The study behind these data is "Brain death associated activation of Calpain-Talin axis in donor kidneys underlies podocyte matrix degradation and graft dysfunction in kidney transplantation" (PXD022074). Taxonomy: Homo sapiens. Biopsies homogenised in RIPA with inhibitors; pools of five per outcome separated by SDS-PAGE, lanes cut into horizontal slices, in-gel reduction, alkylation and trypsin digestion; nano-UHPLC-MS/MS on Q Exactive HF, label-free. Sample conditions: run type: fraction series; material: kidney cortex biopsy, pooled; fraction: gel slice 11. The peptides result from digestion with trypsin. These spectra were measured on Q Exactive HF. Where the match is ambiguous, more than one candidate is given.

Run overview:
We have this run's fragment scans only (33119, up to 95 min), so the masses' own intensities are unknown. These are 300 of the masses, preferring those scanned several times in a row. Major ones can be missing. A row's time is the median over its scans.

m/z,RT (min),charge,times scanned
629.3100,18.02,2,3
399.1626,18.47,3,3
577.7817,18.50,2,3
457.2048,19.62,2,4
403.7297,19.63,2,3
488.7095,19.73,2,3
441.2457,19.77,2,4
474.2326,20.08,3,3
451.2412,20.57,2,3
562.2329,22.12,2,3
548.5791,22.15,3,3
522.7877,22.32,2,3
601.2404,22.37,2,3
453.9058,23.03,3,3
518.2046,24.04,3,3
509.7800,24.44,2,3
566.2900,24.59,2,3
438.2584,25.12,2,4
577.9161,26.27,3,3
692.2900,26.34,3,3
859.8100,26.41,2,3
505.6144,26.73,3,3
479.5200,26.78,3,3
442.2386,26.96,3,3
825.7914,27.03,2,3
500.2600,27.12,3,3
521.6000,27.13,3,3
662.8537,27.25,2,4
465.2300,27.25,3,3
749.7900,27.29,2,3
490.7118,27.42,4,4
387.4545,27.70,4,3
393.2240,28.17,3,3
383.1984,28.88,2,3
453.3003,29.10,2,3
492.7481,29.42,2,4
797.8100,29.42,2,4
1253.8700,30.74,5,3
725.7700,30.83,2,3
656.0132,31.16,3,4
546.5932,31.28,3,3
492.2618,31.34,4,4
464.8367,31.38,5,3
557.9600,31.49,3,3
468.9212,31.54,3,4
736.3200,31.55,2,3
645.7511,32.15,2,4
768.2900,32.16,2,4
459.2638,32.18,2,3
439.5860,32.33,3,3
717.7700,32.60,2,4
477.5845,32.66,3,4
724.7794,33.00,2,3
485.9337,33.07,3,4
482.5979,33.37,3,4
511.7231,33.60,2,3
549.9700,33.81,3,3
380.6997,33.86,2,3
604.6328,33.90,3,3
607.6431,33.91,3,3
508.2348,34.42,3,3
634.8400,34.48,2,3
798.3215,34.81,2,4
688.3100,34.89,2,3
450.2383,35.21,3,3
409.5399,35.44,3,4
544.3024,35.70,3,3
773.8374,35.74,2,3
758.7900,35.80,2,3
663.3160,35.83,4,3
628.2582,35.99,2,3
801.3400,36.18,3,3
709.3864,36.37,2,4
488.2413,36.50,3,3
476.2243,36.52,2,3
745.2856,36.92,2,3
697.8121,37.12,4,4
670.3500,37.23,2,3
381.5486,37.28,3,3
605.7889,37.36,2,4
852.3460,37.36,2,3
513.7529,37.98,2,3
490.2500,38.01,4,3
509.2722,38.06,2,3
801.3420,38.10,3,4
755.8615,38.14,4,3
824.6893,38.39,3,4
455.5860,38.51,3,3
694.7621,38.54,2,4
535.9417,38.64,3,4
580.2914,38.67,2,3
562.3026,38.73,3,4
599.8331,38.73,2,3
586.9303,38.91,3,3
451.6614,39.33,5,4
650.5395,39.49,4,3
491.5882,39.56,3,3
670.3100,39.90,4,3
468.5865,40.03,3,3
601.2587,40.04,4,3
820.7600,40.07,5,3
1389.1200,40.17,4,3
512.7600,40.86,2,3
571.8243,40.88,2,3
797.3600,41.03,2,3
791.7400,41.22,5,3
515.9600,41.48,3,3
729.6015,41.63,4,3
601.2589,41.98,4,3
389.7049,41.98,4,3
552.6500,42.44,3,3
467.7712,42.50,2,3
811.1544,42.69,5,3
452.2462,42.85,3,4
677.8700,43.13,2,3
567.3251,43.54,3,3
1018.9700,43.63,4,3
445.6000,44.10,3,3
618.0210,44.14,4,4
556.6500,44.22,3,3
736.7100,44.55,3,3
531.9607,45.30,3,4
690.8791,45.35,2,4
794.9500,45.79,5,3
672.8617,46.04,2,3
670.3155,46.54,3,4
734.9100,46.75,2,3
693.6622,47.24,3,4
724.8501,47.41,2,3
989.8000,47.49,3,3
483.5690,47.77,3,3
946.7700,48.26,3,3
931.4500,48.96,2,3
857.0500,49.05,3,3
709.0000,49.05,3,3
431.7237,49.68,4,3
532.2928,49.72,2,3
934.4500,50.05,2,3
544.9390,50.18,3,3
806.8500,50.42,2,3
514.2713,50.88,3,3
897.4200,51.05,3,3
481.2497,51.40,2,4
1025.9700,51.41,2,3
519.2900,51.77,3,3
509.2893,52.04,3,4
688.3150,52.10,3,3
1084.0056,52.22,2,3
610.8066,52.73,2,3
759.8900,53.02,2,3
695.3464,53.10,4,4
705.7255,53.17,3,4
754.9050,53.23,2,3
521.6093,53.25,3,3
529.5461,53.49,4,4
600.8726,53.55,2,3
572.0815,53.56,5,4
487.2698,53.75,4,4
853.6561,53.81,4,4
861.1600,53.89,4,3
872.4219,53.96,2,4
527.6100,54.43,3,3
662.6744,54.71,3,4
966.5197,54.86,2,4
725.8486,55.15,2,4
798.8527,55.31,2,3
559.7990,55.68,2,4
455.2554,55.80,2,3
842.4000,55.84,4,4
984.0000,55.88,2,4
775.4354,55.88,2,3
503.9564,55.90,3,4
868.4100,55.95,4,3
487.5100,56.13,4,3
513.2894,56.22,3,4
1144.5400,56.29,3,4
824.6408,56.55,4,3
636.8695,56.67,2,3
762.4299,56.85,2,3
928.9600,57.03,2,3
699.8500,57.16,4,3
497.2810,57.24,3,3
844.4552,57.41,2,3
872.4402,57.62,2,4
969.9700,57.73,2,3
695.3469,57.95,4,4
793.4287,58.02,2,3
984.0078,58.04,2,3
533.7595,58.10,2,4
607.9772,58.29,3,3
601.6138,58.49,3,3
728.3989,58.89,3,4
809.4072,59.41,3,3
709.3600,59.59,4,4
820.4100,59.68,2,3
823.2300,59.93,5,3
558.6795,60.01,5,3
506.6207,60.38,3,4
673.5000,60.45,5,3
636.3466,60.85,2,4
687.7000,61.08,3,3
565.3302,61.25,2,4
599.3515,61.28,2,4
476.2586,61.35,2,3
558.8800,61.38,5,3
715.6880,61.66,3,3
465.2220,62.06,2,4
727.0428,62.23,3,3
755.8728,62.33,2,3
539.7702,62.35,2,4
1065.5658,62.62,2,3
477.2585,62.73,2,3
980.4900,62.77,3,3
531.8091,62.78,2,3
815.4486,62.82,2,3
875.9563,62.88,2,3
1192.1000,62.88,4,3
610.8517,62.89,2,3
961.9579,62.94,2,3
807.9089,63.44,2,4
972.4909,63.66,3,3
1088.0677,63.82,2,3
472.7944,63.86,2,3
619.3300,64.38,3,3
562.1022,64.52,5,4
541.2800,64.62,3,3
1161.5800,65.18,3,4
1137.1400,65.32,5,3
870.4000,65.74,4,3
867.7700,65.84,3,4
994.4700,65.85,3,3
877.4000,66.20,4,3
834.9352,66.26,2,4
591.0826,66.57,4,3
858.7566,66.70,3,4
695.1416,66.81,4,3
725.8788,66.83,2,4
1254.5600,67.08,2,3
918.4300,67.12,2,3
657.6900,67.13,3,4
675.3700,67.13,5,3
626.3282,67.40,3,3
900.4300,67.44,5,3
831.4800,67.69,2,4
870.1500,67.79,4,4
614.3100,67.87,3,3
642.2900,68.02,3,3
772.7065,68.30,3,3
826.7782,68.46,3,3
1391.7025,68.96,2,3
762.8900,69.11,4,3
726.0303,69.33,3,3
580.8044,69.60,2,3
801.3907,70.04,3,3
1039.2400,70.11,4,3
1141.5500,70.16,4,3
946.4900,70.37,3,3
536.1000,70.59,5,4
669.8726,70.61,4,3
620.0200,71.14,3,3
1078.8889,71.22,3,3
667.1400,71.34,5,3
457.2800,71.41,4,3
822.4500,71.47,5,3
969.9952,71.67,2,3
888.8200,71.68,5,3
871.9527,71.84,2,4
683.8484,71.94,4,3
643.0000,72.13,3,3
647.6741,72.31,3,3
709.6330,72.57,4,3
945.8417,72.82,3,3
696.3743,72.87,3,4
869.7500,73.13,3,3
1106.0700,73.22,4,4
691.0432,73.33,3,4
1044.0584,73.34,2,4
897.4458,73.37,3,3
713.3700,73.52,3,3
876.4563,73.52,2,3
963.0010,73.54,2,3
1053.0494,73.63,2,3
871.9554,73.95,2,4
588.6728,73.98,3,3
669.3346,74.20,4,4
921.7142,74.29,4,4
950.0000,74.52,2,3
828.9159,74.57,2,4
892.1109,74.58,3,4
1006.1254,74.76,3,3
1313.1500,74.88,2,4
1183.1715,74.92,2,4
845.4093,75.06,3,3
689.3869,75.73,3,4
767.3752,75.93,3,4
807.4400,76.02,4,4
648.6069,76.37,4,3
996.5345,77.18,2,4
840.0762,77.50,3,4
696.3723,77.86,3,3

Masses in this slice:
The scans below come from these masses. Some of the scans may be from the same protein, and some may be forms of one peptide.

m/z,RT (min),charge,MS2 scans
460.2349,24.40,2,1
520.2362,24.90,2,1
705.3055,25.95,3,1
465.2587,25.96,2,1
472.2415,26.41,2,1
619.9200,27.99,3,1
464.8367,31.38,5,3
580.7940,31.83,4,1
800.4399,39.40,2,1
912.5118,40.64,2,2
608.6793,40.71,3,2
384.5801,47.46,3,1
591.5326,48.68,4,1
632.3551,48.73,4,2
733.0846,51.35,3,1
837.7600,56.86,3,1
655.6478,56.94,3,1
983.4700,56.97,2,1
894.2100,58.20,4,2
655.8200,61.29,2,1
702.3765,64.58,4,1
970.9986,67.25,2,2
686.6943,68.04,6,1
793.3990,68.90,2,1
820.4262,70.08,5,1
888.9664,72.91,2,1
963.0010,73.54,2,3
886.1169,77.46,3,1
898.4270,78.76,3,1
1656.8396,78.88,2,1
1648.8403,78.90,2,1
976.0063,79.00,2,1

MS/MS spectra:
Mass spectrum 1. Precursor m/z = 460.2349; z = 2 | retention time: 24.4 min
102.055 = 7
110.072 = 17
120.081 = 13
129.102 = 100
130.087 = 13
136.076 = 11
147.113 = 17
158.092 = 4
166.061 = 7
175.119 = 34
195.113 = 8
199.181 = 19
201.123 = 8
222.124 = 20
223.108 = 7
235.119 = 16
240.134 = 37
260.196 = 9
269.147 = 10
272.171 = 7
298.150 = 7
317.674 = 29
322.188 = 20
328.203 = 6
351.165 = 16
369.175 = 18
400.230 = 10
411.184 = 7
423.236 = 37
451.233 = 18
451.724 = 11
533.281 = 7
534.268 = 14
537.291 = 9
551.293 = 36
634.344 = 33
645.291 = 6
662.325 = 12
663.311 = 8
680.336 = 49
Peak identities: y1 +R at 175.119; y2 +F at 322.188; y3 +T at 423.236; y4 +Q at 551.293; y5 +E at 680.336; b2 +(pyro)-QK at 240.134; b3 +E at 369.175; y1-NH3 at 158.092; y4-H2O at 533.281; y4-NH3 at 534.268; y5-H2O at 662.325; y5-NH3 at 663.311; b2-H2O at 222.124; b2-NH3 at 223.108; b3-H2O at 351.165; parent-H2O^2 at 451.233; parent-NH3^2 at 451.724; imm E at 102.055; imm F at 120.081
Best match: (pyro)-QKEQTFR
Estimated probability: 0.99
Protein: 2-hydroxyacyl-CoA lyase 2 (ILVBL, A1L0T0)

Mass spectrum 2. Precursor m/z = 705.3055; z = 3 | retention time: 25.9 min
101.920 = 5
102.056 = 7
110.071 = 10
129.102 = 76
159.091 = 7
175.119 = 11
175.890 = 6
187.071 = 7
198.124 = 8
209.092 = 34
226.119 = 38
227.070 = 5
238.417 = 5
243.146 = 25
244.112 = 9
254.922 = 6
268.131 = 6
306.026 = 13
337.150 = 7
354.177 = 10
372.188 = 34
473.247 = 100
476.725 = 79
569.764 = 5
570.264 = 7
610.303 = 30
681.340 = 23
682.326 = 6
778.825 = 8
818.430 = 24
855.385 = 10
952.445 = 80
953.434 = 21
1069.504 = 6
Peak identities: y1 +R at 175.119; y4 +PNS at 473.247; y5 +H at 610.303; y6 +A at 681.340; y7 +C(pam) at 855.385; y8 +P at 952.445; y8^2 at 476.725; y14^2 at 778.825; b2 +NK at 243.146; b3 +E at 372.188; b2-NH3 at 226.119; b3-H2O at 354.177; internal-GE at 187.071; imm E at 102.056; imm H at 110.071; imm W at 159.091
Best match: NKEWSSEDGEPC(pam)AHPNSR
Estimated probability: 0.90
Protein: Phosphoenolpyruvate carboxykinase, cytosolic [GTP] (PCK1, P35558)

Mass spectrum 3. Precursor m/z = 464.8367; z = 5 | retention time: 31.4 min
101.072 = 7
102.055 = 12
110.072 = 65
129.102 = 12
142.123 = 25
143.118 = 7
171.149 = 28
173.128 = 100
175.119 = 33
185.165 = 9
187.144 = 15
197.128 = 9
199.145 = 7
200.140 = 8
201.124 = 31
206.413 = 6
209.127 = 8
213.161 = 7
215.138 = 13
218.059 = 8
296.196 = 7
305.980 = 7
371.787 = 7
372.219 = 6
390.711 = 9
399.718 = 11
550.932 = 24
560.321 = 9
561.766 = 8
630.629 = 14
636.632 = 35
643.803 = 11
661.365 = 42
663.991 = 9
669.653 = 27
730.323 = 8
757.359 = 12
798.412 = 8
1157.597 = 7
Peak identities: y1 +R at 175.119; y4 +EQK at 560.321; y5 +T at 661.365; y6 +H at 798.412; y6^2 at 399.718; y10^2 at 643.803; y12^2 +NI at 757.359; y13^3 +H at 550.932; y16^3 +AGE at 636.632; y17^3 +V at 669.653; b2 +IT at 215.138; b17^3 at 630.629; y6-H2O^2 at 390.711; b2-H2O at 197.128; b3-H2O at 296.196; a2 at 187.144; internal-VV-CO at 171.149; internal-TV-CO at 173.128; internal-VV at 199.145; internal-TV at 201.124; imm Q at 101.072; imm E at 102.055; imm H at 110.072
Best match: ITVVAGEHNIEETEHTEQKR
Estimated probability: 0.99
Protein: Coagulation factor IX (F9, P00740)

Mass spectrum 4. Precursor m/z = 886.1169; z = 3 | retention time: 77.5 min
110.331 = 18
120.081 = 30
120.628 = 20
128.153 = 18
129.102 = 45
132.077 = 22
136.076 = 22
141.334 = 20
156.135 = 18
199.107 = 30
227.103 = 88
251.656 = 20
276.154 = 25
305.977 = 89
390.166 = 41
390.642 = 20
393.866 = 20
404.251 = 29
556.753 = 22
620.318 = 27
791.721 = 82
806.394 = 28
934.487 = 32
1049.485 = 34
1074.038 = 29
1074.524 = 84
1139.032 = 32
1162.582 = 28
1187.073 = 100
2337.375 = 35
Peak identities: y2 +EK at 276.154; y3 +K at 404.251; y5 +TD at 620.318; y6 +W at 806.394; y8 +DQ at 1049.485; y9 +L at 1162.582; y17^2 at 1074.038; y19^2 +PE at 1187.073; y19^3 at 791.721; y1-H2O at 129.102; internal-PEY at 390.166; imm F at 120.081; imm Y at 136.076
Best match: LGIPEYFNFAKDVLDQWTDKEK
Estimated probability: 0.90
Protein: Acyl-coenzyme A synthetase ACSM3, mitochondrial (ACSM3, Q53FZ2)

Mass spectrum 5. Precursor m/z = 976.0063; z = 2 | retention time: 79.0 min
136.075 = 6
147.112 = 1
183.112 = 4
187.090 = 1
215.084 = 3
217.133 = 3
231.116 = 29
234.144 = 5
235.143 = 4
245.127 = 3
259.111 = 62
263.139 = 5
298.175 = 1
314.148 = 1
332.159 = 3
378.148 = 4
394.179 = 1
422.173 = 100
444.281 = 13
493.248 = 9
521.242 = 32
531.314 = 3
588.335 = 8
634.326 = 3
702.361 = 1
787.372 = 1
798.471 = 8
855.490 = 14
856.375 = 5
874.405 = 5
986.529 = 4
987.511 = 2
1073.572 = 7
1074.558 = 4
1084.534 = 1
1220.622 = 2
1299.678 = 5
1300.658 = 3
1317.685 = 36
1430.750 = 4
Peak identities: y1 +K at 147.112; y2 +S at 234.144; y4 +PL at 444.281; y5 +S at 531.314; y6 +G at 588.335; y8 +PL at 798.471; y9 +G at 855.490; y10 +M at 986.529; y11 +S at 1073.572; y12 +F at 1220.622; y13 +P at 1317.685; b2 +(+26)-TM at 259.111; b3 +Y at 422.173; b4 +V at 521.242; b5 +I at 634.326; y13-H2O at 1299.678; y13-NH3 at 1300.658; a2 at 231.116; a3 at 394.179; a4 at 493.248; internal-PF-CO at 217.133; internal-YV-CO at 235.143; internal-PF at 245.127; internal-YV at 263.139; internal-SPL at 298.175; internal-PFS-H2O at 314.148; internal-PFS at 332.159; imm Y at 136.075
Best match: (+26)-TMYVIPFSMGPLGSPLSK
Estimated probability: 0.85
Protein: Phosphoenolpyruvate carboxykinase, cytosolic [GTP] (PCK1, P35558)

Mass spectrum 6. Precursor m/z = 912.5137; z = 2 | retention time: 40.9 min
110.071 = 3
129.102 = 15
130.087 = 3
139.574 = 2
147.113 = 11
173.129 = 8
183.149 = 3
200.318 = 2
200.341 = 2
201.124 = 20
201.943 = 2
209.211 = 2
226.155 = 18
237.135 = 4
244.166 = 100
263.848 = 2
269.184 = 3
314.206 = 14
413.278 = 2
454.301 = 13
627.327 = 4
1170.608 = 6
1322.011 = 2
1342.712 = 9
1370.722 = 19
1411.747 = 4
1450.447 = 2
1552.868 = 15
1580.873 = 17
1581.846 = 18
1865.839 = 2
Peak identities: y1 +K at 147.113; y2 +P at 244.166; y4 +PI at 454.301; y12 at 1411.747; b2 +TV at 201.124; b3 +I at 314.206; b4 +V at 413.278; b10 at 1170.608; b12 +TV at 1370.722; b14 +PI at 1580.873; y1-H2O at 129.102; y1-NH3 at 130.087; y2-H2O at 226.155; b11-H2O^2 at 627.327; a2 at 173.129; a14 at 1552.868
Best match: TVIVTQEQRDTVPIPK
Estimated probability: 0.90
Protein: Phosphoenolpyruvate carboxykinase, cytosolic [GTP] (PCK1, P35558)

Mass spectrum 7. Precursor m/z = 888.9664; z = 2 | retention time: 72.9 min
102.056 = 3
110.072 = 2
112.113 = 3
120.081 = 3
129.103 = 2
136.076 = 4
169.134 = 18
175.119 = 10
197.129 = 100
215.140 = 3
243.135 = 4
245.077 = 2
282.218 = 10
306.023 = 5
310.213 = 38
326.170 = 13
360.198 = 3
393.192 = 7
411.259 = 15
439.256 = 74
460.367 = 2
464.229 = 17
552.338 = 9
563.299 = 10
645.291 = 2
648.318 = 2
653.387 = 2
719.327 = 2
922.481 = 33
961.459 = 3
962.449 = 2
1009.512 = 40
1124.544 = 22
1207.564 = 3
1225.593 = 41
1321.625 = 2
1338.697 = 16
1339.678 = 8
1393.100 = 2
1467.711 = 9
Peak identities: y1 +R at 175.119; y3 +SM at 393.192; y4 +A at 464.229; y5 +V at 563.299; y8 +PYV at 922.481; y9 +S at 1009.512; y10 +D at 1124.544; y11 +T at 1225.593; y13 +EL at 1467.711; b2 +(+26)-IG at 197.129; b3 +I at 310.213; b4 +E at 439.256; b5 +L at 552.338; b6 +T at 653.387; a1 at 112.113; a2 at 169.134; a3 at 282.218; a4 at 411.259; internal-LT at 215.140; internal-IE at 243.135; imm E at 102.056; imm Y at 136.076
Best match: (+26)-IGIELTDSPYVVASMR
Estimated probability: 0.90
Protein: Phosphoenolpyruvate carboxykinase, cytosolic [GTP] (PCK1, P35558)

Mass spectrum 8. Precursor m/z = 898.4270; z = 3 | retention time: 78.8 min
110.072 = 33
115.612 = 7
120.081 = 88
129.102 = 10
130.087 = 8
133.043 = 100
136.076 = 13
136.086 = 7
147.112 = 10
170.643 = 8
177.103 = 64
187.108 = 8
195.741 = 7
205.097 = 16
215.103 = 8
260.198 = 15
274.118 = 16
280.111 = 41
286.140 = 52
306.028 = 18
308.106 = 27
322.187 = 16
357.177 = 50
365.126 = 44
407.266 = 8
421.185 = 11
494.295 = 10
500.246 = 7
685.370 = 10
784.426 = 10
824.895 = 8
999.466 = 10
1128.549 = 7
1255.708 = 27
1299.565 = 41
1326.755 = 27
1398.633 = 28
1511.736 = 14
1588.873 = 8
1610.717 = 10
Peak identities: y1 +K at 147.112; y2 +L at 260.198; y3 +F at 407.266; y4 +S at 494.295; y8 at 999.466; y8^2 at 500.246; y11 +GDQ at 1299.565; y12 +V at 1398.633; y13 +L at 1511.736; y14^2 +H at 824.895; b2 +GF at 205.097; b3 +C(cam) at 365.126; y1-H2O at 129.102; y1-NH3 at 130.087; a2 at 177.103; internal-VS at 187.108; internal-FC(cam)-CO at 280.111; internal-FC(cam) at 308.106; internal-LAH at 322.187; imm H at 110.072; imm F at 120.081; imm C(cam) at 133.043; imm Y at 136.076
Best match: GFC(cam)FVSYLAHLVGDQDQFDSFLK
Estimated probability: 0.99
Protein: Aminopeptidase B (RNPEP, Q9H4A4)

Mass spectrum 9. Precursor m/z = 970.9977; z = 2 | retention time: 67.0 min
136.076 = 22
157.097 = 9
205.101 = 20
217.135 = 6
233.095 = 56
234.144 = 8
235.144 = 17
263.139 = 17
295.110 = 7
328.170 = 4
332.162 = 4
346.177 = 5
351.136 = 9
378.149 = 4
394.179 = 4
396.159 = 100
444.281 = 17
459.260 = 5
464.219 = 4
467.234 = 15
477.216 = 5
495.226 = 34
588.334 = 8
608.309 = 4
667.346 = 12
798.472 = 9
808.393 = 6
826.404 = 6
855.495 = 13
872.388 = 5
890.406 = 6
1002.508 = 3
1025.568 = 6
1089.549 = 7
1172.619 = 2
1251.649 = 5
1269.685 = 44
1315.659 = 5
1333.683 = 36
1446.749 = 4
Compared with scan 5, the neutral mass is about 10.02 Da lighter. Shared peaks include that scan's y2, y4, y6, y8 and y9.
Peak identities: y2 +SK at 234.144; y4 +PL at 444.281; y6 +GS at 588.334; y8 +PL at 798.472; y9 +G at 855.495; y11 +SM(ox) at 1089.549; y13 +PF at 1333.683; y13^2 at 667.346; y14 +I at 1446.749; b2 +TM at 233.095; b3 +Y at 396.159; b4 +V at 495.226; b5 +I at 608.309; y11-CH4SO at 1025.568; y13-CH4SO at 1269.685; y13-H2O at 1315.659; b3-H2O at 378.149; b4-H2O at 477.216; a2 at 205.101; a4 at 467.234; internal-YV-CO at 235.144; internal-YV at 263.139; internal-MY at 295.110; internal-PFS at 332.162; internal-MYV at 394.179; imm Y at 136.076
Best match: TMYVIPFSM(ox)GPLGSPLSK
Estimated probability: 0.99
Protein: Phosphoenolpyruvate carboxykinase, cytosolic [GTP] (PCK1, P35558)

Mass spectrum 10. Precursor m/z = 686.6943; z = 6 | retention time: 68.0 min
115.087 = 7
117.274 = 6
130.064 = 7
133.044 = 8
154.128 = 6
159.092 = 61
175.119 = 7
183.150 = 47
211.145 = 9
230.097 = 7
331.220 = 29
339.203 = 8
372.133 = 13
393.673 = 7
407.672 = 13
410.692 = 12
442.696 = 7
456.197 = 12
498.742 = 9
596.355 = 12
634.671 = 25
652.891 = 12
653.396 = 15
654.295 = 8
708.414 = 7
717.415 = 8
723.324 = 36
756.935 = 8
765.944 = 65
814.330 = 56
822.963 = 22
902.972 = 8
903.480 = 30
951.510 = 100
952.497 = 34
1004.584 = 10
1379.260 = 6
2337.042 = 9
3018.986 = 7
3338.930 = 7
Peak identities: y1 +R at 175.119; y2 +R at 331.220; y10^2 at 596.355; y11^2 +L at 652.891; y12^2 +E at 717.415; y13^2 +P at 765.944; y14^2 +N at 822.963; y15^2 +C(cam) at 902.972; y16^2 +P at 951.510; y16^3 at 634.671; b6 at 654.295; b7 +C(cam) at 814.330; b7^2 at 407.672; b8^2 +P at 456.197; y12-H2O^2 at 708.414; y13-H2O^2 at 756.935; a1 at 133.044; internal-PL-CO at 183.150; internal-PL at 211.145; internal-PLQ at 339.203; internal-PC(cam)N at 372.133; imm W at 159.092; y11^2 iso1 at 653.396
Best match: C(cam)LHSVGC(cam)PLPLQKPLVNNWPC(cam)NPELTLIAHLPDRR
Estimated probability: 0.90
Protein: Phosphoenolpyruvate carboxykinase, cytosolic [GTP] (PCK1, P35558)

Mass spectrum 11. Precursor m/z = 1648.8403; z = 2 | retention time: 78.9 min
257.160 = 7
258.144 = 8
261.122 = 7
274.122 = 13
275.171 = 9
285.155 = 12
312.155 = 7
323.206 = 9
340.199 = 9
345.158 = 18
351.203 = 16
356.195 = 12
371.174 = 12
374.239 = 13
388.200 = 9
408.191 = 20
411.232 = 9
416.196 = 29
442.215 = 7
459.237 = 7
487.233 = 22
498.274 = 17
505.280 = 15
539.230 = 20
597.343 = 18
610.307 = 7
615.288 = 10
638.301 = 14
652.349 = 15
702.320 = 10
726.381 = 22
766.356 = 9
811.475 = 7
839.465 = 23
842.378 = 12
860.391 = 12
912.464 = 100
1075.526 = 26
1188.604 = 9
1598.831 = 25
Peak identities: y2 +QK at 275.171; y3 +V at 374.239; y4 +M at 505.280; y5 +F at 652.349; y7 +PY at 912.464; y8 +Y at 1075.526; y9 +L at 1188.604; y13 at 1598.831; b3 +AAM at 274.122; b4 +A at 345.158; b5 +A at 416.196; b6 +A at 487.233; b7 +Q at 615.288; b8 +S at 702.320; b10 +GT at 860.391; y2-H2O at 257.160; y2-NH3 at 258.144; b10-H2O at 842.378; a5 at 388.200; a6 at 459.237; internal-YP at 261.122; internal-PVD at 312.155; internal-PGPV at 351.203; internal-PYF at 408.191; internal-PGPVF at 498.274; internal-PYFM at 539.230; internal-PYFMV at 638.301; internal-PYFMVQ at 766.356
Best match: AAMAAAQSGTPGPVFVELPVDVLYPYFMVQK
Estimated probability: 0.99
Protein: 2-hydroxyacyl-CoA lyase 2 (ILVBL, A1L0T0)

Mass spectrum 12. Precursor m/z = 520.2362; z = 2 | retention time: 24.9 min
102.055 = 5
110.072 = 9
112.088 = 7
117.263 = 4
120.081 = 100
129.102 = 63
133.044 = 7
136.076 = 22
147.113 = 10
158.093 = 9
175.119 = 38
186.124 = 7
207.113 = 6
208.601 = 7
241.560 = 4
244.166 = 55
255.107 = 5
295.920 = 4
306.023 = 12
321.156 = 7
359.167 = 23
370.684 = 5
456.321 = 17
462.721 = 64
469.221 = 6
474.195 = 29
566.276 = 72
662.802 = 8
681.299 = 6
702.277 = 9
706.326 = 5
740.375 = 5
Peak identities: y1 +R at 175.119; y3 +MY at 469.221; y4 +P at 566.276; y5 +D at 681.299; y7^2 +SR at 462.721; b3 +DSR at 359.167; b4 +D at 474.195; y1-NH3 at 158.093; y2-NH3 at 321.156; imm R-NH3 at 112.088; imm Y at 136.076
Best match: DSRDPMYR
Estimated probability: 0.99
Protein: Nuclear receptor coactivator 5 (NCOA5, Q9HCD5)

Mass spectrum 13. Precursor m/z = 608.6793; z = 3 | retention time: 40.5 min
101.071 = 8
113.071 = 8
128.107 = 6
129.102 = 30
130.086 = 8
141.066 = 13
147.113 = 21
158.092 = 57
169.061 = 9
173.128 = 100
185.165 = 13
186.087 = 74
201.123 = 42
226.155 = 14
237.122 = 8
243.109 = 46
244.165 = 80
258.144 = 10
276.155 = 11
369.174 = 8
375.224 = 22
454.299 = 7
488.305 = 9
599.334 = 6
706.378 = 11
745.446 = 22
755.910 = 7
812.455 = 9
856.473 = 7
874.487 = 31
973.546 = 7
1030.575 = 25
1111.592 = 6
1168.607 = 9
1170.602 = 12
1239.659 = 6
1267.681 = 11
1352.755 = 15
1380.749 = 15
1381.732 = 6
Same neutral mass as scan 6, at another charge and at about the same time. Shared peaks include that scan's b2, b10, y1, y2 and y4.
Peak identities: y1 +K at 147.113; y2 +P at 244.165; y4 +PI at 454.299; y12^2 at 706.378; y13^2 +V at 755.910; y14^2 +I at 812.455; b2 +TV at 201.123; b10 at 1170.602; y1-H2O at 129.102; y1-NH3 at 130.086; y2-H2O at 226.155; a2 at 173.128; imm Q at 101.071
Best match: TVIVTQEQRDTVPIPK
Estimated probability: 0.90
Protein: Phosphoenolpyruvate carboxykinase, cytosolic [GTP] (PCK1, P35558)
Probable co-eluting peptide: NAGVEGSLIVEK (2+), giving b2 at 186.087; b3 at 243.109; y2 at 276.155; y3 at 375.224; y4 at 488.305; y7 at 745.446; y8 at 874.487; y10 at 1030.575

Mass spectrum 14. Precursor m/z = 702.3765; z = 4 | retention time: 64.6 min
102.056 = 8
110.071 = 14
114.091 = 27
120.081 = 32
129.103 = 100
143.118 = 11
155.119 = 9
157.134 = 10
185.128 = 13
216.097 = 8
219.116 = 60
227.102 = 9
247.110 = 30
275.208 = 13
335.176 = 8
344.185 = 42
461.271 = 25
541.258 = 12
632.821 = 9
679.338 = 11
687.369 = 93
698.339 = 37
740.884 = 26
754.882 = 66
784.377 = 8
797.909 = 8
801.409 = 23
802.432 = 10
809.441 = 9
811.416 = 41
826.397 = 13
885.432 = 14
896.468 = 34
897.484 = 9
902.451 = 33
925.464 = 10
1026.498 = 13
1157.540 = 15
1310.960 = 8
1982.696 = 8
Peak identities: y2 +KK at 275.208; y4 +GE at 461.271; y6 +PE at 687.369; y6^2 at 344.185; y7 +N at 801.409; y8 +T at 902.451; b2 +LA at 185.128; b11^2 at 632.821; b12^2 +M at 698.339; b13^2 +L at 754.882; b14^2 +I at 811.416; b16^2 +LG at 896.468; y1-H2O at 129.103; y6-H2O^2 at 335.176; y7-NH3 at 784.377; y8-NH3 at 885.432; b14-H2O^2 at 802.432; a2 at 157.134; internal-TN at 216.097; internal-PE at 227.102; internal-PEGEK at 541.258; imm E at 102.056; imm H at 110.071
Best match: LAKEEGWLAEHMLILGITNPEGEKK
Estimated probability: 0.90
Protein: Phosphoenolpyruvate carboxykinase, cytosolic [GTP] (PCK1, P35558)

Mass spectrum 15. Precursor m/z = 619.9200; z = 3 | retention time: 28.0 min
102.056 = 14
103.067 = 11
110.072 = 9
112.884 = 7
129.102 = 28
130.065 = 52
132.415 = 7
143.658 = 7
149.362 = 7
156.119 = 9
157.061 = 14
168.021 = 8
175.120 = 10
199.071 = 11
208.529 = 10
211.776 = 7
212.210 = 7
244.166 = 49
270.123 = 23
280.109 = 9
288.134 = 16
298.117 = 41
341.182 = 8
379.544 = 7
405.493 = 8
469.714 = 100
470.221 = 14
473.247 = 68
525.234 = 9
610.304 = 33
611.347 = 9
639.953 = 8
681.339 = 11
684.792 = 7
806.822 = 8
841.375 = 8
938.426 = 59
Compared with scan 2, this peptide measures about 256.16 Da lighter. Recurring here: that scan's y1, y4, y5 and y6.
Peak identities: y1 +R at 175.120; y4 +PNS at 473.247; y5 +H at 610.304; y6 +A at 681.339; y7 +C(cam) at 841.375; y8 +P at 938.426; y8^2 at 469.714; y12^2 at 684.792; y9-H2O^2 at 525.234; b2-H2O at 298.117; a1 at 102.056; a2 at 288.134; imm H at 110.072
Best match: EWSSEDGEPC(cam)AHPNSR
Estimated probability: 0.90
Protein: Phosphoenolpyruvate carboxykinase, cytosolic [GTP] (PCK1, P35558)

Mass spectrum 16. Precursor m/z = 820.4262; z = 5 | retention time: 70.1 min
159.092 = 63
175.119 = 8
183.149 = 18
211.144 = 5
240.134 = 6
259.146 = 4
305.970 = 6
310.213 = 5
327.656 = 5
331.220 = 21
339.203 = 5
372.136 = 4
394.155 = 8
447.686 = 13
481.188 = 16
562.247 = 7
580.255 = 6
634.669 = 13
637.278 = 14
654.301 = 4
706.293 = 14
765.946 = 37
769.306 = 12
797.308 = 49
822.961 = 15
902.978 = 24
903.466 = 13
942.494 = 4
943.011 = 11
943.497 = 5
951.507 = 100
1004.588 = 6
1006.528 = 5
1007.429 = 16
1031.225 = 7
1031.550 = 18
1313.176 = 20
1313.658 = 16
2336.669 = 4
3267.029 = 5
Peak identities: y1 +R at 175.119; y2 +R at 331.220; y13^2 at 765.946; y14^2 +N at 822.961; y15^2 +C(cam) at 902.978; y16^2 +P at 951.507; y16^3 at 634.669; y22^2 at 1313.176; y26^3 at 1031.225; b3 +C(pyrocam)LH at 394.155; b4 +S at 481.188; b5 +V at 580.255; b6 +G at 637.278; b7 +C(cam) at 797.308; b8^2 +P at 447.686; y16-H2O^2 at 942.494; b5-H2O at 562.247; internal-PL-CO at 183.149; internal-PL at 211.144; internal-PLV at 310.213; internal-PLQ at 339.203; internal-PC(cam)N at 372.136; imm W at 159.092
Best match: C(pyrocam)LHSVGC(cam)PLPLQKPLVNNWPC(cam)NPELTLIAHLPDRR
Estimated probability: 0.40
Protein: Phosphoenolpyruvate carboxykinase, cytosolic [GTP] (PCK1, P35558), if the peptide is right

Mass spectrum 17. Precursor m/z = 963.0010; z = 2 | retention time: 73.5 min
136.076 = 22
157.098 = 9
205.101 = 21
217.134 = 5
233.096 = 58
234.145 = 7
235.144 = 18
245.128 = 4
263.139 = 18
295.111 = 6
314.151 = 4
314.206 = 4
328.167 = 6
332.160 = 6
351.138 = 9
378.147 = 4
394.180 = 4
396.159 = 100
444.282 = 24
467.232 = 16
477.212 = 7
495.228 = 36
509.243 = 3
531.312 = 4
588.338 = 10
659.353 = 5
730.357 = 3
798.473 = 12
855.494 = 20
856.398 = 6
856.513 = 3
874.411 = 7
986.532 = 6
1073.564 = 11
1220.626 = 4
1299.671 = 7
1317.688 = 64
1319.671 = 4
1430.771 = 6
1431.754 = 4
Relative to scan 9, the neutral mass is about 15.99 Da lighter. Shared peaks include scan 9's b2, b3, b4, y2, y4, y6, y8 and y9. Shifted by that mass, divided by the ion's charge: that scan's y11 to 1073.564, y13 to 1317.688, y13^2 to 659.353, y14 to 1430.771.
Peak identities: y2 +SK at 234.145; y4 +PL at 444.282; y5 +S at 531.312; y6 +G at 588.338; y8 +PL at 798.473; y9 +G at 855.494; y10 +M at 986.532; y11 +S at 1073.564; y12 +F at 1220.626; y13 +P at 1317.688; y13^2 at 659.353; y14 +I at 1430.771; b2 +TM at 233.096; b3 +Y at 396.159; b4 +V at 495.228; y13-H2O at 1299.671; b3-H2O at 378.147; b4-H2O at 477.212; a2 at 205.101; a4 at 467.232; internal-PF-CO at 217.134; internal-YV-CO at 235.144; internal-PF at 245.128; internal-YV at 263.139; internal-MY at 295.111; internal-PFS-H2O at 314.151; internal-PFS at 332.160; internal-MYV at 394.180; imm Y at 136.076
Best match: TMYVIPFSMGPLGSPLSK
Estimated probability: 0.99
Protein: Phosphoenolpyruvate carboxykinase, cytosolic [GTP] (PCK1, P35558)

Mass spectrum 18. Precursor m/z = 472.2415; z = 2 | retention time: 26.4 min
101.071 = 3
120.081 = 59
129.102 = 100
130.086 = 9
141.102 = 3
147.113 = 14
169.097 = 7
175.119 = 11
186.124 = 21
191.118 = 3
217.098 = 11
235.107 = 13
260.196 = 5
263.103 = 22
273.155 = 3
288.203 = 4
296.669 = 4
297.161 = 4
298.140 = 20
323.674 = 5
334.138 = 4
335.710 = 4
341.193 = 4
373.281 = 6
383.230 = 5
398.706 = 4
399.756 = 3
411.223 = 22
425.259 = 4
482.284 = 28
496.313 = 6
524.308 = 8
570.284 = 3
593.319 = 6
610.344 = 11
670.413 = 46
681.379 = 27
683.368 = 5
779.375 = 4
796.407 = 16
Peak identities: y1 +R at 175.119; y2 +L at 288.203; y3 +H at 425.259; y4 +G at 482.284; y5 +Q at 610.344; y6 +A at 681.379; y6^2 at 341.193; y7 +D at 796.407; y7^2 at 398.706; b2 +FD at 263.103; b3 +A at 334.138; y5-NH3 at 593.319; y5-NH3^2 at 297.161; y7-NH3 at 779.375; a2 at 235.107; imm Q at 101.071; imm F at 120.081
Best match: FDAQGHLR
Estimated probability: 0.99
Protein: Phosphoenolpyruvate carboxykinase, cytosolic [GTP] (PCK1, P35558)
Probable co-eluting peptide: SGKPAELLK (2+), giving y1 at 147.113; y2 at 260.196; b3 at 273.155; y3 at 373.281; b6 at 570.284; y6 at 670.413; b7 at 683.368

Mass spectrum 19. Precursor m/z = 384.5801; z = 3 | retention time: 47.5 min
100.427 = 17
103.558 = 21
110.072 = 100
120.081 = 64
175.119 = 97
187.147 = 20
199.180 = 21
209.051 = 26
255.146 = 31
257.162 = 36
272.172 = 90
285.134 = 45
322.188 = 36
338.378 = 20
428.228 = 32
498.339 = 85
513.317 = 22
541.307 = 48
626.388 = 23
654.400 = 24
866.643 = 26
Peak identities: y1 +R at 175.119; y2 +P at 272.172; y4 +IL at 498.339; b4 at 428.228; b5 +I at 541.307; b6 +L at 654.400; y2-NH3 at 255.146; a5 at 513.317
Best match: GDRVILILPR
Estimated probability: 0.99
Protein: Acyl-coenzyme A synthetase ACSM3, mitochondrial (ACSM3, Q53FZ2)

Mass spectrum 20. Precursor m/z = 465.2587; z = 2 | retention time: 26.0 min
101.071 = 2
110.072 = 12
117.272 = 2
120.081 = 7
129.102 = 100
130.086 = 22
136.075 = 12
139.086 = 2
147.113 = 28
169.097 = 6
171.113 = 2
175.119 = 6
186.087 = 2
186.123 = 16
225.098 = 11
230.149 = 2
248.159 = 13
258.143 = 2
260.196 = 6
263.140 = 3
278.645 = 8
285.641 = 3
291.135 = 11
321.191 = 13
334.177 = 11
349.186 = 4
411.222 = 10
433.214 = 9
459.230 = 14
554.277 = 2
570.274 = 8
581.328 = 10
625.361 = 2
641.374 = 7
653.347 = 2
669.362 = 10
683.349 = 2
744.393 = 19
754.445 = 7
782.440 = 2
Peak identities: y1 +K at 147.113; y2 +T at 248.159; y3 +Y at 411.222; y5 +GI at 581.328; y6 +Y at 744.393; b2 +GK at 186.123; b3 +Y at 349.186; y1-H2O at 129.102; y1-NH3 at 130.086; y2-H2O at 230.149; b2-NH3 at 169.097; a3 at 321.191; internal-YGI at 334.177; imm Y at 136.075
Best match: GKYGIYTK
Estimated probability: 0.99
Protein: Coagulation factor IX (F9, P00740) (or a close relative)

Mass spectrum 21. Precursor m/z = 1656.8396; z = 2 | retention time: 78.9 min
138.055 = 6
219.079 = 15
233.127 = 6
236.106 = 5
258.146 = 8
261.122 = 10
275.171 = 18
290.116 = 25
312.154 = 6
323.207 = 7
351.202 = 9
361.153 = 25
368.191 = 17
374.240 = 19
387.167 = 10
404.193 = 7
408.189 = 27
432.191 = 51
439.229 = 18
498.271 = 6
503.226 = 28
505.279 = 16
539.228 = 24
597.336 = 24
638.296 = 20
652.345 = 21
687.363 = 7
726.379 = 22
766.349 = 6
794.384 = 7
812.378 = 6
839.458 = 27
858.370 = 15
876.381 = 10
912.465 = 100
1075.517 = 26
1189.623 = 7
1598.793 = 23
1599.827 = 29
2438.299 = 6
Against scan 11, this peptide measures about 16.00 Da heavier. The peaks in common include that scan's y2, y3, y4, y5, y7 and y8. Moved by the same mass: that scan's b3 to 290.116, b4 to 361.153, b5 to 432.191, b6 to 503.226, b10 to 876.381.
Peak identities: y2 +QK at 275.171; y3 +V at 374.240; y4 +M at 505.279; y5 +F at 652.345; y7 +PY at 912.465; y8 +Y at 1075.517; b3 +AAM(ox) at 290.116; b4 +A at 361.153; b5 +A at 432.191; b6 +A at 503.226; b10 at 876.381; y2-NH3 at 258.146; b5-CH4SO at 368.191; b6-CH4SO at 439.229; b10-H2O at 858.370; a5 at 404.193; internal-AM(ox) at 219.079; internal-YP-CO at 233.127; internal-YP at 261.122; internal-PVD at 312.154; internal-PGPV at 351.202; internal-PYF at 408.189; internal-PGPVF at 498.271; internal-PYFM at 539.228; internal-PGPVFV at 597.336; internal-PYFMV at 638.296
Best match: AAM(ox)AAAQSGTPGPVFVELPVDVLYPYFMVQK
Estimated probability: 0.90
Protein: 2-hydroxyacyl-CoA lyase 2 (ILVBL, A1L0T0)

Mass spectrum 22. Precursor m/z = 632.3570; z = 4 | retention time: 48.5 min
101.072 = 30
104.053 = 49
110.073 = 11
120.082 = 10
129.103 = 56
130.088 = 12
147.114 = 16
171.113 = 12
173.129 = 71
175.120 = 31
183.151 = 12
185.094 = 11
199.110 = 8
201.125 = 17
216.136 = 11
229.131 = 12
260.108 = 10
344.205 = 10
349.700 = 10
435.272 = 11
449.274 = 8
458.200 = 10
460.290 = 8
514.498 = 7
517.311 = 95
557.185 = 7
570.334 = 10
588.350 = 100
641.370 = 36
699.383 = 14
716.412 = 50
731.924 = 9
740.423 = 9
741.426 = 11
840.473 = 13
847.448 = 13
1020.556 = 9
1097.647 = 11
Peak identities: y1 +R at 175.120; y4 +ATL at 460.290; y5 +G at 517.311; y6 +A at 588.350; b2 +SL at 201.125; y6-H2O at 570.334; a2 at 173.129; internal-GL at 171.113; imm H at 110.073
Best match: SLLSSASATVGHGLTAVKEKAGATLR selected as M+1
Estimated probability: 0.60
Protein: Protein NOXP20 (FAM114A1, Q8IWE2), if the peptide is right

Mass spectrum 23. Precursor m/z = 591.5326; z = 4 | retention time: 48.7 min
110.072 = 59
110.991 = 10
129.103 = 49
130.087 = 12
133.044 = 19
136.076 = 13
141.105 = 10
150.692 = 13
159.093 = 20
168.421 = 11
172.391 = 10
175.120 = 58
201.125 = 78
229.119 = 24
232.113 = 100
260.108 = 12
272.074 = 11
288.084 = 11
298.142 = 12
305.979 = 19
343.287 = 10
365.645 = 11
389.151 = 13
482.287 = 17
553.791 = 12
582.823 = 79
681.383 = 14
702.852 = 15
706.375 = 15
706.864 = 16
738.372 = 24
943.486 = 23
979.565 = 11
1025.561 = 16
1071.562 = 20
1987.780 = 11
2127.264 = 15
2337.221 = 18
Compared with scan 18, the neutral mass is about 1419.63 Da heavier. Recurring here: that scan's y1, y4 and y6.
Peak identities: y1 +R at 175.120; y4 +GHL at 482.287; y6 +AQ at 681.383; y8 +FD at 943.486; y9 +K at 1071.562; y11^2 +WM(ox) at 702.852; y12^2 +A at 738.372; b2 +VE at 229.119; b3 +C(cam) at 389.151; y12-CH4SO^2 at 706.375; a2 at 201.125; internal-C(cam)V-CO at 232.113; internal-C(cam)V at 260.108; internal-GDD at 288.084; imm H at 110.072; imm C(cam) at 133.044; imm W at 159.093
Best match: VEC(cam)VGDDIAWM(ox)KFDAQGHLR
Estimated probability: 0.90
Protein: Phosphoenolpyruvate carboxykinase, cytosolic [GTP] (PCK1, P35558)

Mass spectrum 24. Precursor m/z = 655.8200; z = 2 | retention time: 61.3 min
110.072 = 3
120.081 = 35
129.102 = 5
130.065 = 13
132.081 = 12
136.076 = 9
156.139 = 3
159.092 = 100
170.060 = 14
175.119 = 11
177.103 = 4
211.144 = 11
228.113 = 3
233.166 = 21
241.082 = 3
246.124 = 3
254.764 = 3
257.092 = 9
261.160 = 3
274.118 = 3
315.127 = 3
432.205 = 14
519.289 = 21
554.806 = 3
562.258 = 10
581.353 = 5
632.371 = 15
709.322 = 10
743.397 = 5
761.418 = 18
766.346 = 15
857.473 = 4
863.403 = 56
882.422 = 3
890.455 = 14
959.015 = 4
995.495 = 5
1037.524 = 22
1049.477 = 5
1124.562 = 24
Peak identities: y1 +R at 175.119; y5 at 519.289; y6 +L at 632.371; y7 +E at 761.418; y8 +E at 890.455; y9 +F at 1037.524; y10 +S at 1124.562; b2 +WS at 274.118; y7-H2O at 743.397; a2 at 246.124; imm F at 120.081; imm W at 159.092
Best match: WSFEELGSLSR
Estimated probability: 0.99
Protein: Acyl-coenzyme A synthetase ACSM3, mitochondrial (ACSM3, Q53FZ2)
Probable co-eluting peptide: FLWPGFGENSR (2+), giving b2 at 261.160; y5 at 562.258; y6 at 709.322; y7 at 766.346; y8 at 863.403; y9 at 1049.477

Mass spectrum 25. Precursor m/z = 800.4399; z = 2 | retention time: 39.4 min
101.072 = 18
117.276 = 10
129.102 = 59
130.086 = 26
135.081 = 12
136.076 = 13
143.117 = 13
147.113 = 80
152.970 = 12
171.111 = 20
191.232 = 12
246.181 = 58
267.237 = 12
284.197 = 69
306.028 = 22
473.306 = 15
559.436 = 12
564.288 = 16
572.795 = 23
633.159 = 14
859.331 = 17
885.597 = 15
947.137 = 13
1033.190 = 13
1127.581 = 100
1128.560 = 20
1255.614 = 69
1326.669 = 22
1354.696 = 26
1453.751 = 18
Peak identities: y1 +K at 147.113; y2 +V at 246.181; y4 +QV at 473.306; b2 +GL at 171.111; b3 +L at 284.197; b10 at 1127.581; b10^2 at 564.288; b11 +Q at 1255.614; b12 +V at 1354.696; b13 +V at 1453.751; y1-H2O at 129.102; y1-NH3 at 130.086; a2 at 143.117; imm Q at 101.072
Best match: GLLLSRENEDQVVK
Estimated probability: 0.90
Protein: 2-hydroxyacyl-CoA lyase 2 (ILVBL, A1L0T0)

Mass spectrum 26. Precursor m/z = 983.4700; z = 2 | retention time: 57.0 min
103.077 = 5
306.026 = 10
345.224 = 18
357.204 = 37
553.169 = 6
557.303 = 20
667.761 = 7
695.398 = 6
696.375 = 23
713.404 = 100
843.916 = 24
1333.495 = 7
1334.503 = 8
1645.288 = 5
Peak identities: y3 +VAR at 345.224; y6 +PRD at 713.404; y10^2 at 557.303; y14^2 at 843.916; b4 at 553.169; y6-H2O at 695.398; y6-NH3 at 696.375
Best match: YDNC(cam)WLALTDPRDVAR selected as M+1
Estimated probability: 0.90
Protein: Phosphoenolpyruvate carboxykinase, cytosolic [GTP] (PCK1, P35558)

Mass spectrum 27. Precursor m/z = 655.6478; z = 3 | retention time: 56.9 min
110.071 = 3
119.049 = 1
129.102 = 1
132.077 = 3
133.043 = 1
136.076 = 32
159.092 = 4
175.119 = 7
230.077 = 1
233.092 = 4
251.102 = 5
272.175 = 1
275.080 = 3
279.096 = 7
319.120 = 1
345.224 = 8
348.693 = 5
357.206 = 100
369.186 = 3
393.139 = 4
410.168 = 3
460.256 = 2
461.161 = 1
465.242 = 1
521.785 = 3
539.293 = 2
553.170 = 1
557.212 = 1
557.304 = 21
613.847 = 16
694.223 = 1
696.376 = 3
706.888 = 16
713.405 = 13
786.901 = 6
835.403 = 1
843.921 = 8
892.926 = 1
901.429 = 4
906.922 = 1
Peak identities: y1 +R at 175.119; y3 +VA at 345.224; y4 +D at 460.256; y6 +PR at 713.405; y6^2 at 357.206; y8^2 +TD at 465.242; y9^2 +L at 521.785; y10^2 +A at 557.304; y11^2 +L at 613.847; y12^2 +W at 706.888; y13^2 +C(cam) at 786.901; y14^2 +N at 843.921; y15^2 +D at 901.429; b2 +YD at 279.096; b3 +N at 393.139; b4 +C(cam) at 553.170; y6-NH3 at 696.376; y6-NH3^2 at 348.693; y14-NH3^2 at 835.403; y15-NH3^2 at 892.926; a2 at 251.102; internal-DN at 230.077; internal-NC(cam) at 275.080; internal-DPR at 369.186; internal-NC(cam)W at 461.161; internal-PRDVA at 539.293; imm C(cam) at 133.043; imm Y at 136.076; imm W at 159.092
Best match: YDNC(cam)WLALTDPRDVAR
Estimated probability: 0.99
Protein: Phosphoenolpyruvate carboxykinase, cytosolic [GTP] (PCK1, P35558)

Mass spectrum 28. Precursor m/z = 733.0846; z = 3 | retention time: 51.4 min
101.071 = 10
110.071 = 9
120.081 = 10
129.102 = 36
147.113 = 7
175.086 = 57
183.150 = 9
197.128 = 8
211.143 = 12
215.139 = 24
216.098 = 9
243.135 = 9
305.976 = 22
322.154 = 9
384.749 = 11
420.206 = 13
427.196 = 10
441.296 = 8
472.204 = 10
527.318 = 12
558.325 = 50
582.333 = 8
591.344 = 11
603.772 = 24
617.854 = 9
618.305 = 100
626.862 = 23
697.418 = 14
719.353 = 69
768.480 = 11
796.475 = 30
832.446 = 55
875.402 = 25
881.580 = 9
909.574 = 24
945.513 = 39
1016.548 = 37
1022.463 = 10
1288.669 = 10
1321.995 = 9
Peak identities: y1 +K at 147.113; y4 +SAD at 420.206; y6 +PT at 618.305; y7 +T at 719.353; y8 +L at 832.446; y9 +L at 945.513; y10 +A at 1016.548; y13 +GSQ at 1288.669; b6 at 697.418; b7 +V at 796.475; b8 +L at 909.574; b10^2 +GS at 527.318; b11^2 +Q at 591.344; b12^2 +A at 626.862; y1-H2O at 129.102; b11-H2O^2 at 582.333; b12-H2O^2 at 617.854; internal-PL-CO at 183.150; internal-LT-H2O at 197.128; internal-PL at 211.143; internal-LT at 215.139; internal-SQ at 216.098; internal-PTSAD at 472.204; imm Q at 101.071
Best match: AKRPLMVLGSQALLTPTSADK
Estimated probability: 0.99
Protein: 2-hydroxyacyl-CoA lyase 2 (ILVBL, A1L0T0)

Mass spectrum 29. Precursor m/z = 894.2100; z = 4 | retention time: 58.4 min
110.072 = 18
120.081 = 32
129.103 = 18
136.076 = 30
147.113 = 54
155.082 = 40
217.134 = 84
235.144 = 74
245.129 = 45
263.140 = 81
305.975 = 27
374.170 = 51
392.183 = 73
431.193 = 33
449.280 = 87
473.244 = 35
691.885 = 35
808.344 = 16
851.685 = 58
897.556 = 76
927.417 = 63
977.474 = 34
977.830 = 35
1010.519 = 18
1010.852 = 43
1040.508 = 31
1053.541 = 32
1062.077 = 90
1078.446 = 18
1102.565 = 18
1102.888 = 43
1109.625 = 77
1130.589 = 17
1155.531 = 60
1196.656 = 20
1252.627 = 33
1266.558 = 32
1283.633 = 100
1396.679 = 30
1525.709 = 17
Peak identities: y1 +K at 147.113; y8 at 897.556; y8^2 at 449.280; y10 +PD at 1109.625; y11 +S at 1196.656; y13^2 +VS at 691.885; y21^2 at 1062.077; y22^2 +H at 1130.589; y24^2 +N(deam)E at 1252.627; y28^3 at 977.830; y29^3 +V at 1010.852; y31^3 +FE at 1102.888; y32^4 +P at 851.685; y1-H2O at 129.103; b10-NH3 at 1053.541; internal-PFE at 374.170; internal-GPFE at 431.193; imm H at 110.072; imm F at 120.081
Best match: IGPFEVENALN(deam)EHPSVAESAVVSSPDPIRGEVVK
Estimated probability: 0.45
Runners-up: IGPFEVENALNEHPSVAESAVVSSPDPIRGEVVK selected as M+1 (confidence 0.25); IGPFEVEN(deam)ALNEHPSVAESAVVSSPDPIRGEVVK (confidence 0.15)
Protein: Acyl-coenzyme A synthetase ACSM3, mitochondrial (ACSM3, Q53FZ2)

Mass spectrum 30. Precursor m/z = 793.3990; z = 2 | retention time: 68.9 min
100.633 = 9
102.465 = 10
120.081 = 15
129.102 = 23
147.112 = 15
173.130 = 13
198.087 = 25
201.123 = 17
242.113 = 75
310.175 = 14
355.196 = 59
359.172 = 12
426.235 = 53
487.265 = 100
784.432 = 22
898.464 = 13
Peak identities: y1 +K at 147.112; y4 +PGW at 487.265; y7 +PSL at 784.432; b2 +(+26)-TN at 242.113; b3 +L at 355.196; b4 +A at 426.235; y1-H2O at 129.102; internal-SL at 201.123
Best match: (+26)-TNLAMMNPSLPGWK
Estimated probability: 0.90
Protein: Phosphoenolpyruvate carboxykinase, cytosolic [GTP] (PCK1, P35558)

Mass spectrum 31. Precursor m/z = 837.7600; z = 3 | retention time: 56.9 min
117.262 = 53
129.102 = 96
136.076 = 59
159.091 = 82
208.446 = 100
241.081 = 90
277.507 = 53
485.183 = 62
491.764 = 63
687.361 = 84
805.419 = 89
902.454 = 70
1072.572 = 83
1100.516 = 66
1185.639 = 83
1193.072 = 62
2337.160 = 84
Peak identities: y6 at 687.361; y8 +TN at 902.454; y10 +GI at 1072.572; y11 +L at 1185.639; y1-H2O at 129.102; b2-H2O at 241.081; internal-AEHM(ox) at 485.183; imm W at 159.091
Best match: EEGWLAEHM(ox)LILGITNPEGEKK selected as M+1
Estimated probability: 0.60
Protein: Phosphoenolpyruvate carboxykinase, cytosolic [GTP] (PCK1, P35558), if the peptide is right

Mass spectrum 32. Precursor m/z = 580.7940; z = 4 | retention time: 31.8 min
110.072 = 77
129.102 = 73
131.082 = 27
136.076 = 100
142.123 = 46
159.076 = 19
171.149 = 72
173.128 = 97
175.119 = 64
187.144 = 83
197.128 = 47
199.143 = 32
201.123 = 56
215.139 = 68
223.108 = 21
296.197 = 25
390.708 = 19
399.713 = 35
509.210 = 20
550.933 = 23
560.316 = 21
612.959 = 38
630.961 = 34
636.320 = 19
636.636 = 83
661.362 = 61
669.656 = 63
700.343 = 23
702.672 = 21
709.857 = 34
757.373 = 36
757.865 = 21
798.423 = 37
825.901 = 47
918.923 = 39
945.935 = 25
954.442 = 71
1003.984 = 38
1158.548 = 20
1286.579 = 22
The same neutral mass as scan 3, at another charge and at about the same time. Recurring here: scan 3's y4, y5, y6, y6^2, y12^2, y13^3, y16^3 and y17^3.
Peak identities: y1 +R at 175.119; y4 +EQK at 560.316; y5 +T at 661.362; y6 +H at 798.423; y6^2 at 399.713; y10 at 1286.579; y11^2 +I at 700.343; y12^2 +N at 757.373; y13^2 +H at 825.901; y13^3 at 550.933; y15^2 +GE at 918.923; y15^3 at 612.959; y16^2 +A at 954.442; y16^3 at 636.636; y17^2 +V at 1003.984; y17^3 at 669.656; y18^3 +V at 702.672; b2 +IT at 215.139; y6-H2O^2 at 390.708; y16-NH3^2 at 945.935; b2-H2O at 197.128; b3-H2O at 296.197; a2 at 187.144; internal-VV-CO at 171.149; internal-TV-CO at 173.128; internal-VV at 199.143; internal-TV at 201.123; imm H at 110.072
Best match: ITVVAGEHNIEETEHTEQKR
Estimated probability: 0.99
Protein: Coagulation factor IX (F9, P00740)

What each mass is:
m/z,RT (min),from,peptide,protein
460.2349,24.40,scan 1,(pyro)-QKEQTFR,ILVBL
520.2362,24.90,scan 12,DSRDPMYR,NCOA5
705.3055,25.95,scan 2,NKEWSSEDGEPC(pam)AHPNSR,PCK1
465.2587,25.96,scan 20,GKYGIYTK,F9 (or a close relative)
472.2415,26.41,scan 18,FDAQGHLR,PCK1
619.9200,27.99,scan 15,EWSSEDGEPC(cam)AHPNSR,PCK1
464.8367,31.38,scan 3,ITVVAGEHNIEETEHTEQKR,F9
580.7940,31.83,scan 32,ITVVAGEHNIEETEHTEQKR,F9
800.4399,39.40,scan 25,GLLLSRENEDQVVK,ILVBL
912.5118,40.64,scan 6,TVIVTQEQRDTVPIPK,PCK1
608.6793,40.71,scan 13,TVIVTQEQRDTVPIPK,PCK1
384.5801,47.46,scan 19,GDRVILILPR,ACSM3
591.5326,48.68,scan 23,VEC(cam)VGDDIAWM(ox)KFDAQGHLR,PCK1
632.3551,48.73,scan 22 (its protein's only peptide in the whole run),SLLSSASATVGHGLTAVKEKAGATLR selected as M+1 (uncertain),"FAM114A1, if the peptide is right (rests on one peptide)"
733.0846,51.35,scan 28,AKRPLMVLGSQALLTPTSADK,ILVBL
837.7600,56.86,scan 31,EEGWLAEHM(ox)LILGITNPEGEKK selected as M+1 (uncertain),"PCK1, if the peptide is right"
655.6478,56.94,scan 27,YDNC(cam)WLALTDPRDVAR,PCK1
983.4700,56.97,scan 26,YDNC(cam)WLALTDPRDVAR selected as M+1,PCK1
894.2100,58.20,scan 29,IGPFEVENALN(deam)EHPSVAESAVVSSPDPIRGEVVK (modification uncertain),ACSM3
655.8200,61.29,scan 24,WSFEELGSLSR,ACSM3
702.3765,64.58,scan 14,LAKEEGWLAEHMLILGITNPEGEKK,PCK1
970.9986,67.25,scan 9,TMYVIPFSM(ox)GPLGSPLSK,PCK1
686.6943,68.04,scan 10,C(cam)LHSVGC(cam)PLPLQKPLVNNWPC(cam)NPELTLIAHLPDRR,PCK1
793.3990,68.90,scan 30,(+26)-TNLAMMNPSLPGWK,PCK1
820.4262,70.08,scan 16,C(pyrocam)LHSVGC(cam)PLPLQKPLVNNWPC(cam)NPELTLIAHLPDRR (only a guess),"PCK1, if the peptide is right"
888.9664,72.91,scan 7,(+26)-IGIELTDSPYVVASMR,PCK1
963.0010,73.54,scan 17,TMYVIPFSMGPLGSPLSK,PCK1
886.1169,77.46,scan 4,LGIPEYFNFAKDVLDQWTDKEK,ACSM3
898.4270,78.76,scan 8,GFC(cam)FVSYLAHLVGDQDQFDSFLK,RNPEP
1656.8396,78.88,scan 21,AAM(ox)AAAQSGTPGPVFVELPVDVLYPYFMVQK,ILVBL
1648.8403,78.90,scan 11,AAMAAAQSGTPGPVFVELPVDVLYPYFMVQK,ILVBL
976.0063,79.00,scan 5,(+26)-TMYVIPFSMGPLGSPLSK,PCK1

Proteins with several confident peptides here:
- Scans 1, 11, 21, 25 and 28: 4 peptides of 2-hydroxyacyl-CoA lyase 2 (ILVBL, A1L0T0). These scans cover residues 191-221, 283-303, 428-434 and 586-599 of its 632 residues.
- Scans 2, 5, 6, 7, 9, 10, 13, 14, 15, 17, 18, 23, 26, 27 and 30: 11 peptides of Phosphoenolpyruvate carboxykinase, cytosolic [GTP] (PCK1, P35558). These scans cover residues 72-87, 92-107, 138-171, 192-226, 254-278, 291-324 and 388-405 of its 622 residues. Scans 16 and 31 may belong here too.
- Scans 3, 20 and 32: 2 peptides of Coagulation factor IX (F9, P00740). These scans cover residues 275-294 and 439-446 of its 461 residues. 1 of the peptides could also come from a close relative.
- Scans 4, 19, 24 and 29: 4 peptides of Acyl-coenzyme A synthetase ACSM3, mitochondrial (ACSM3, Q53FZ2). These scans cover residues 52-73, 95-105, 120-129 and 488-521 of its 586 residues.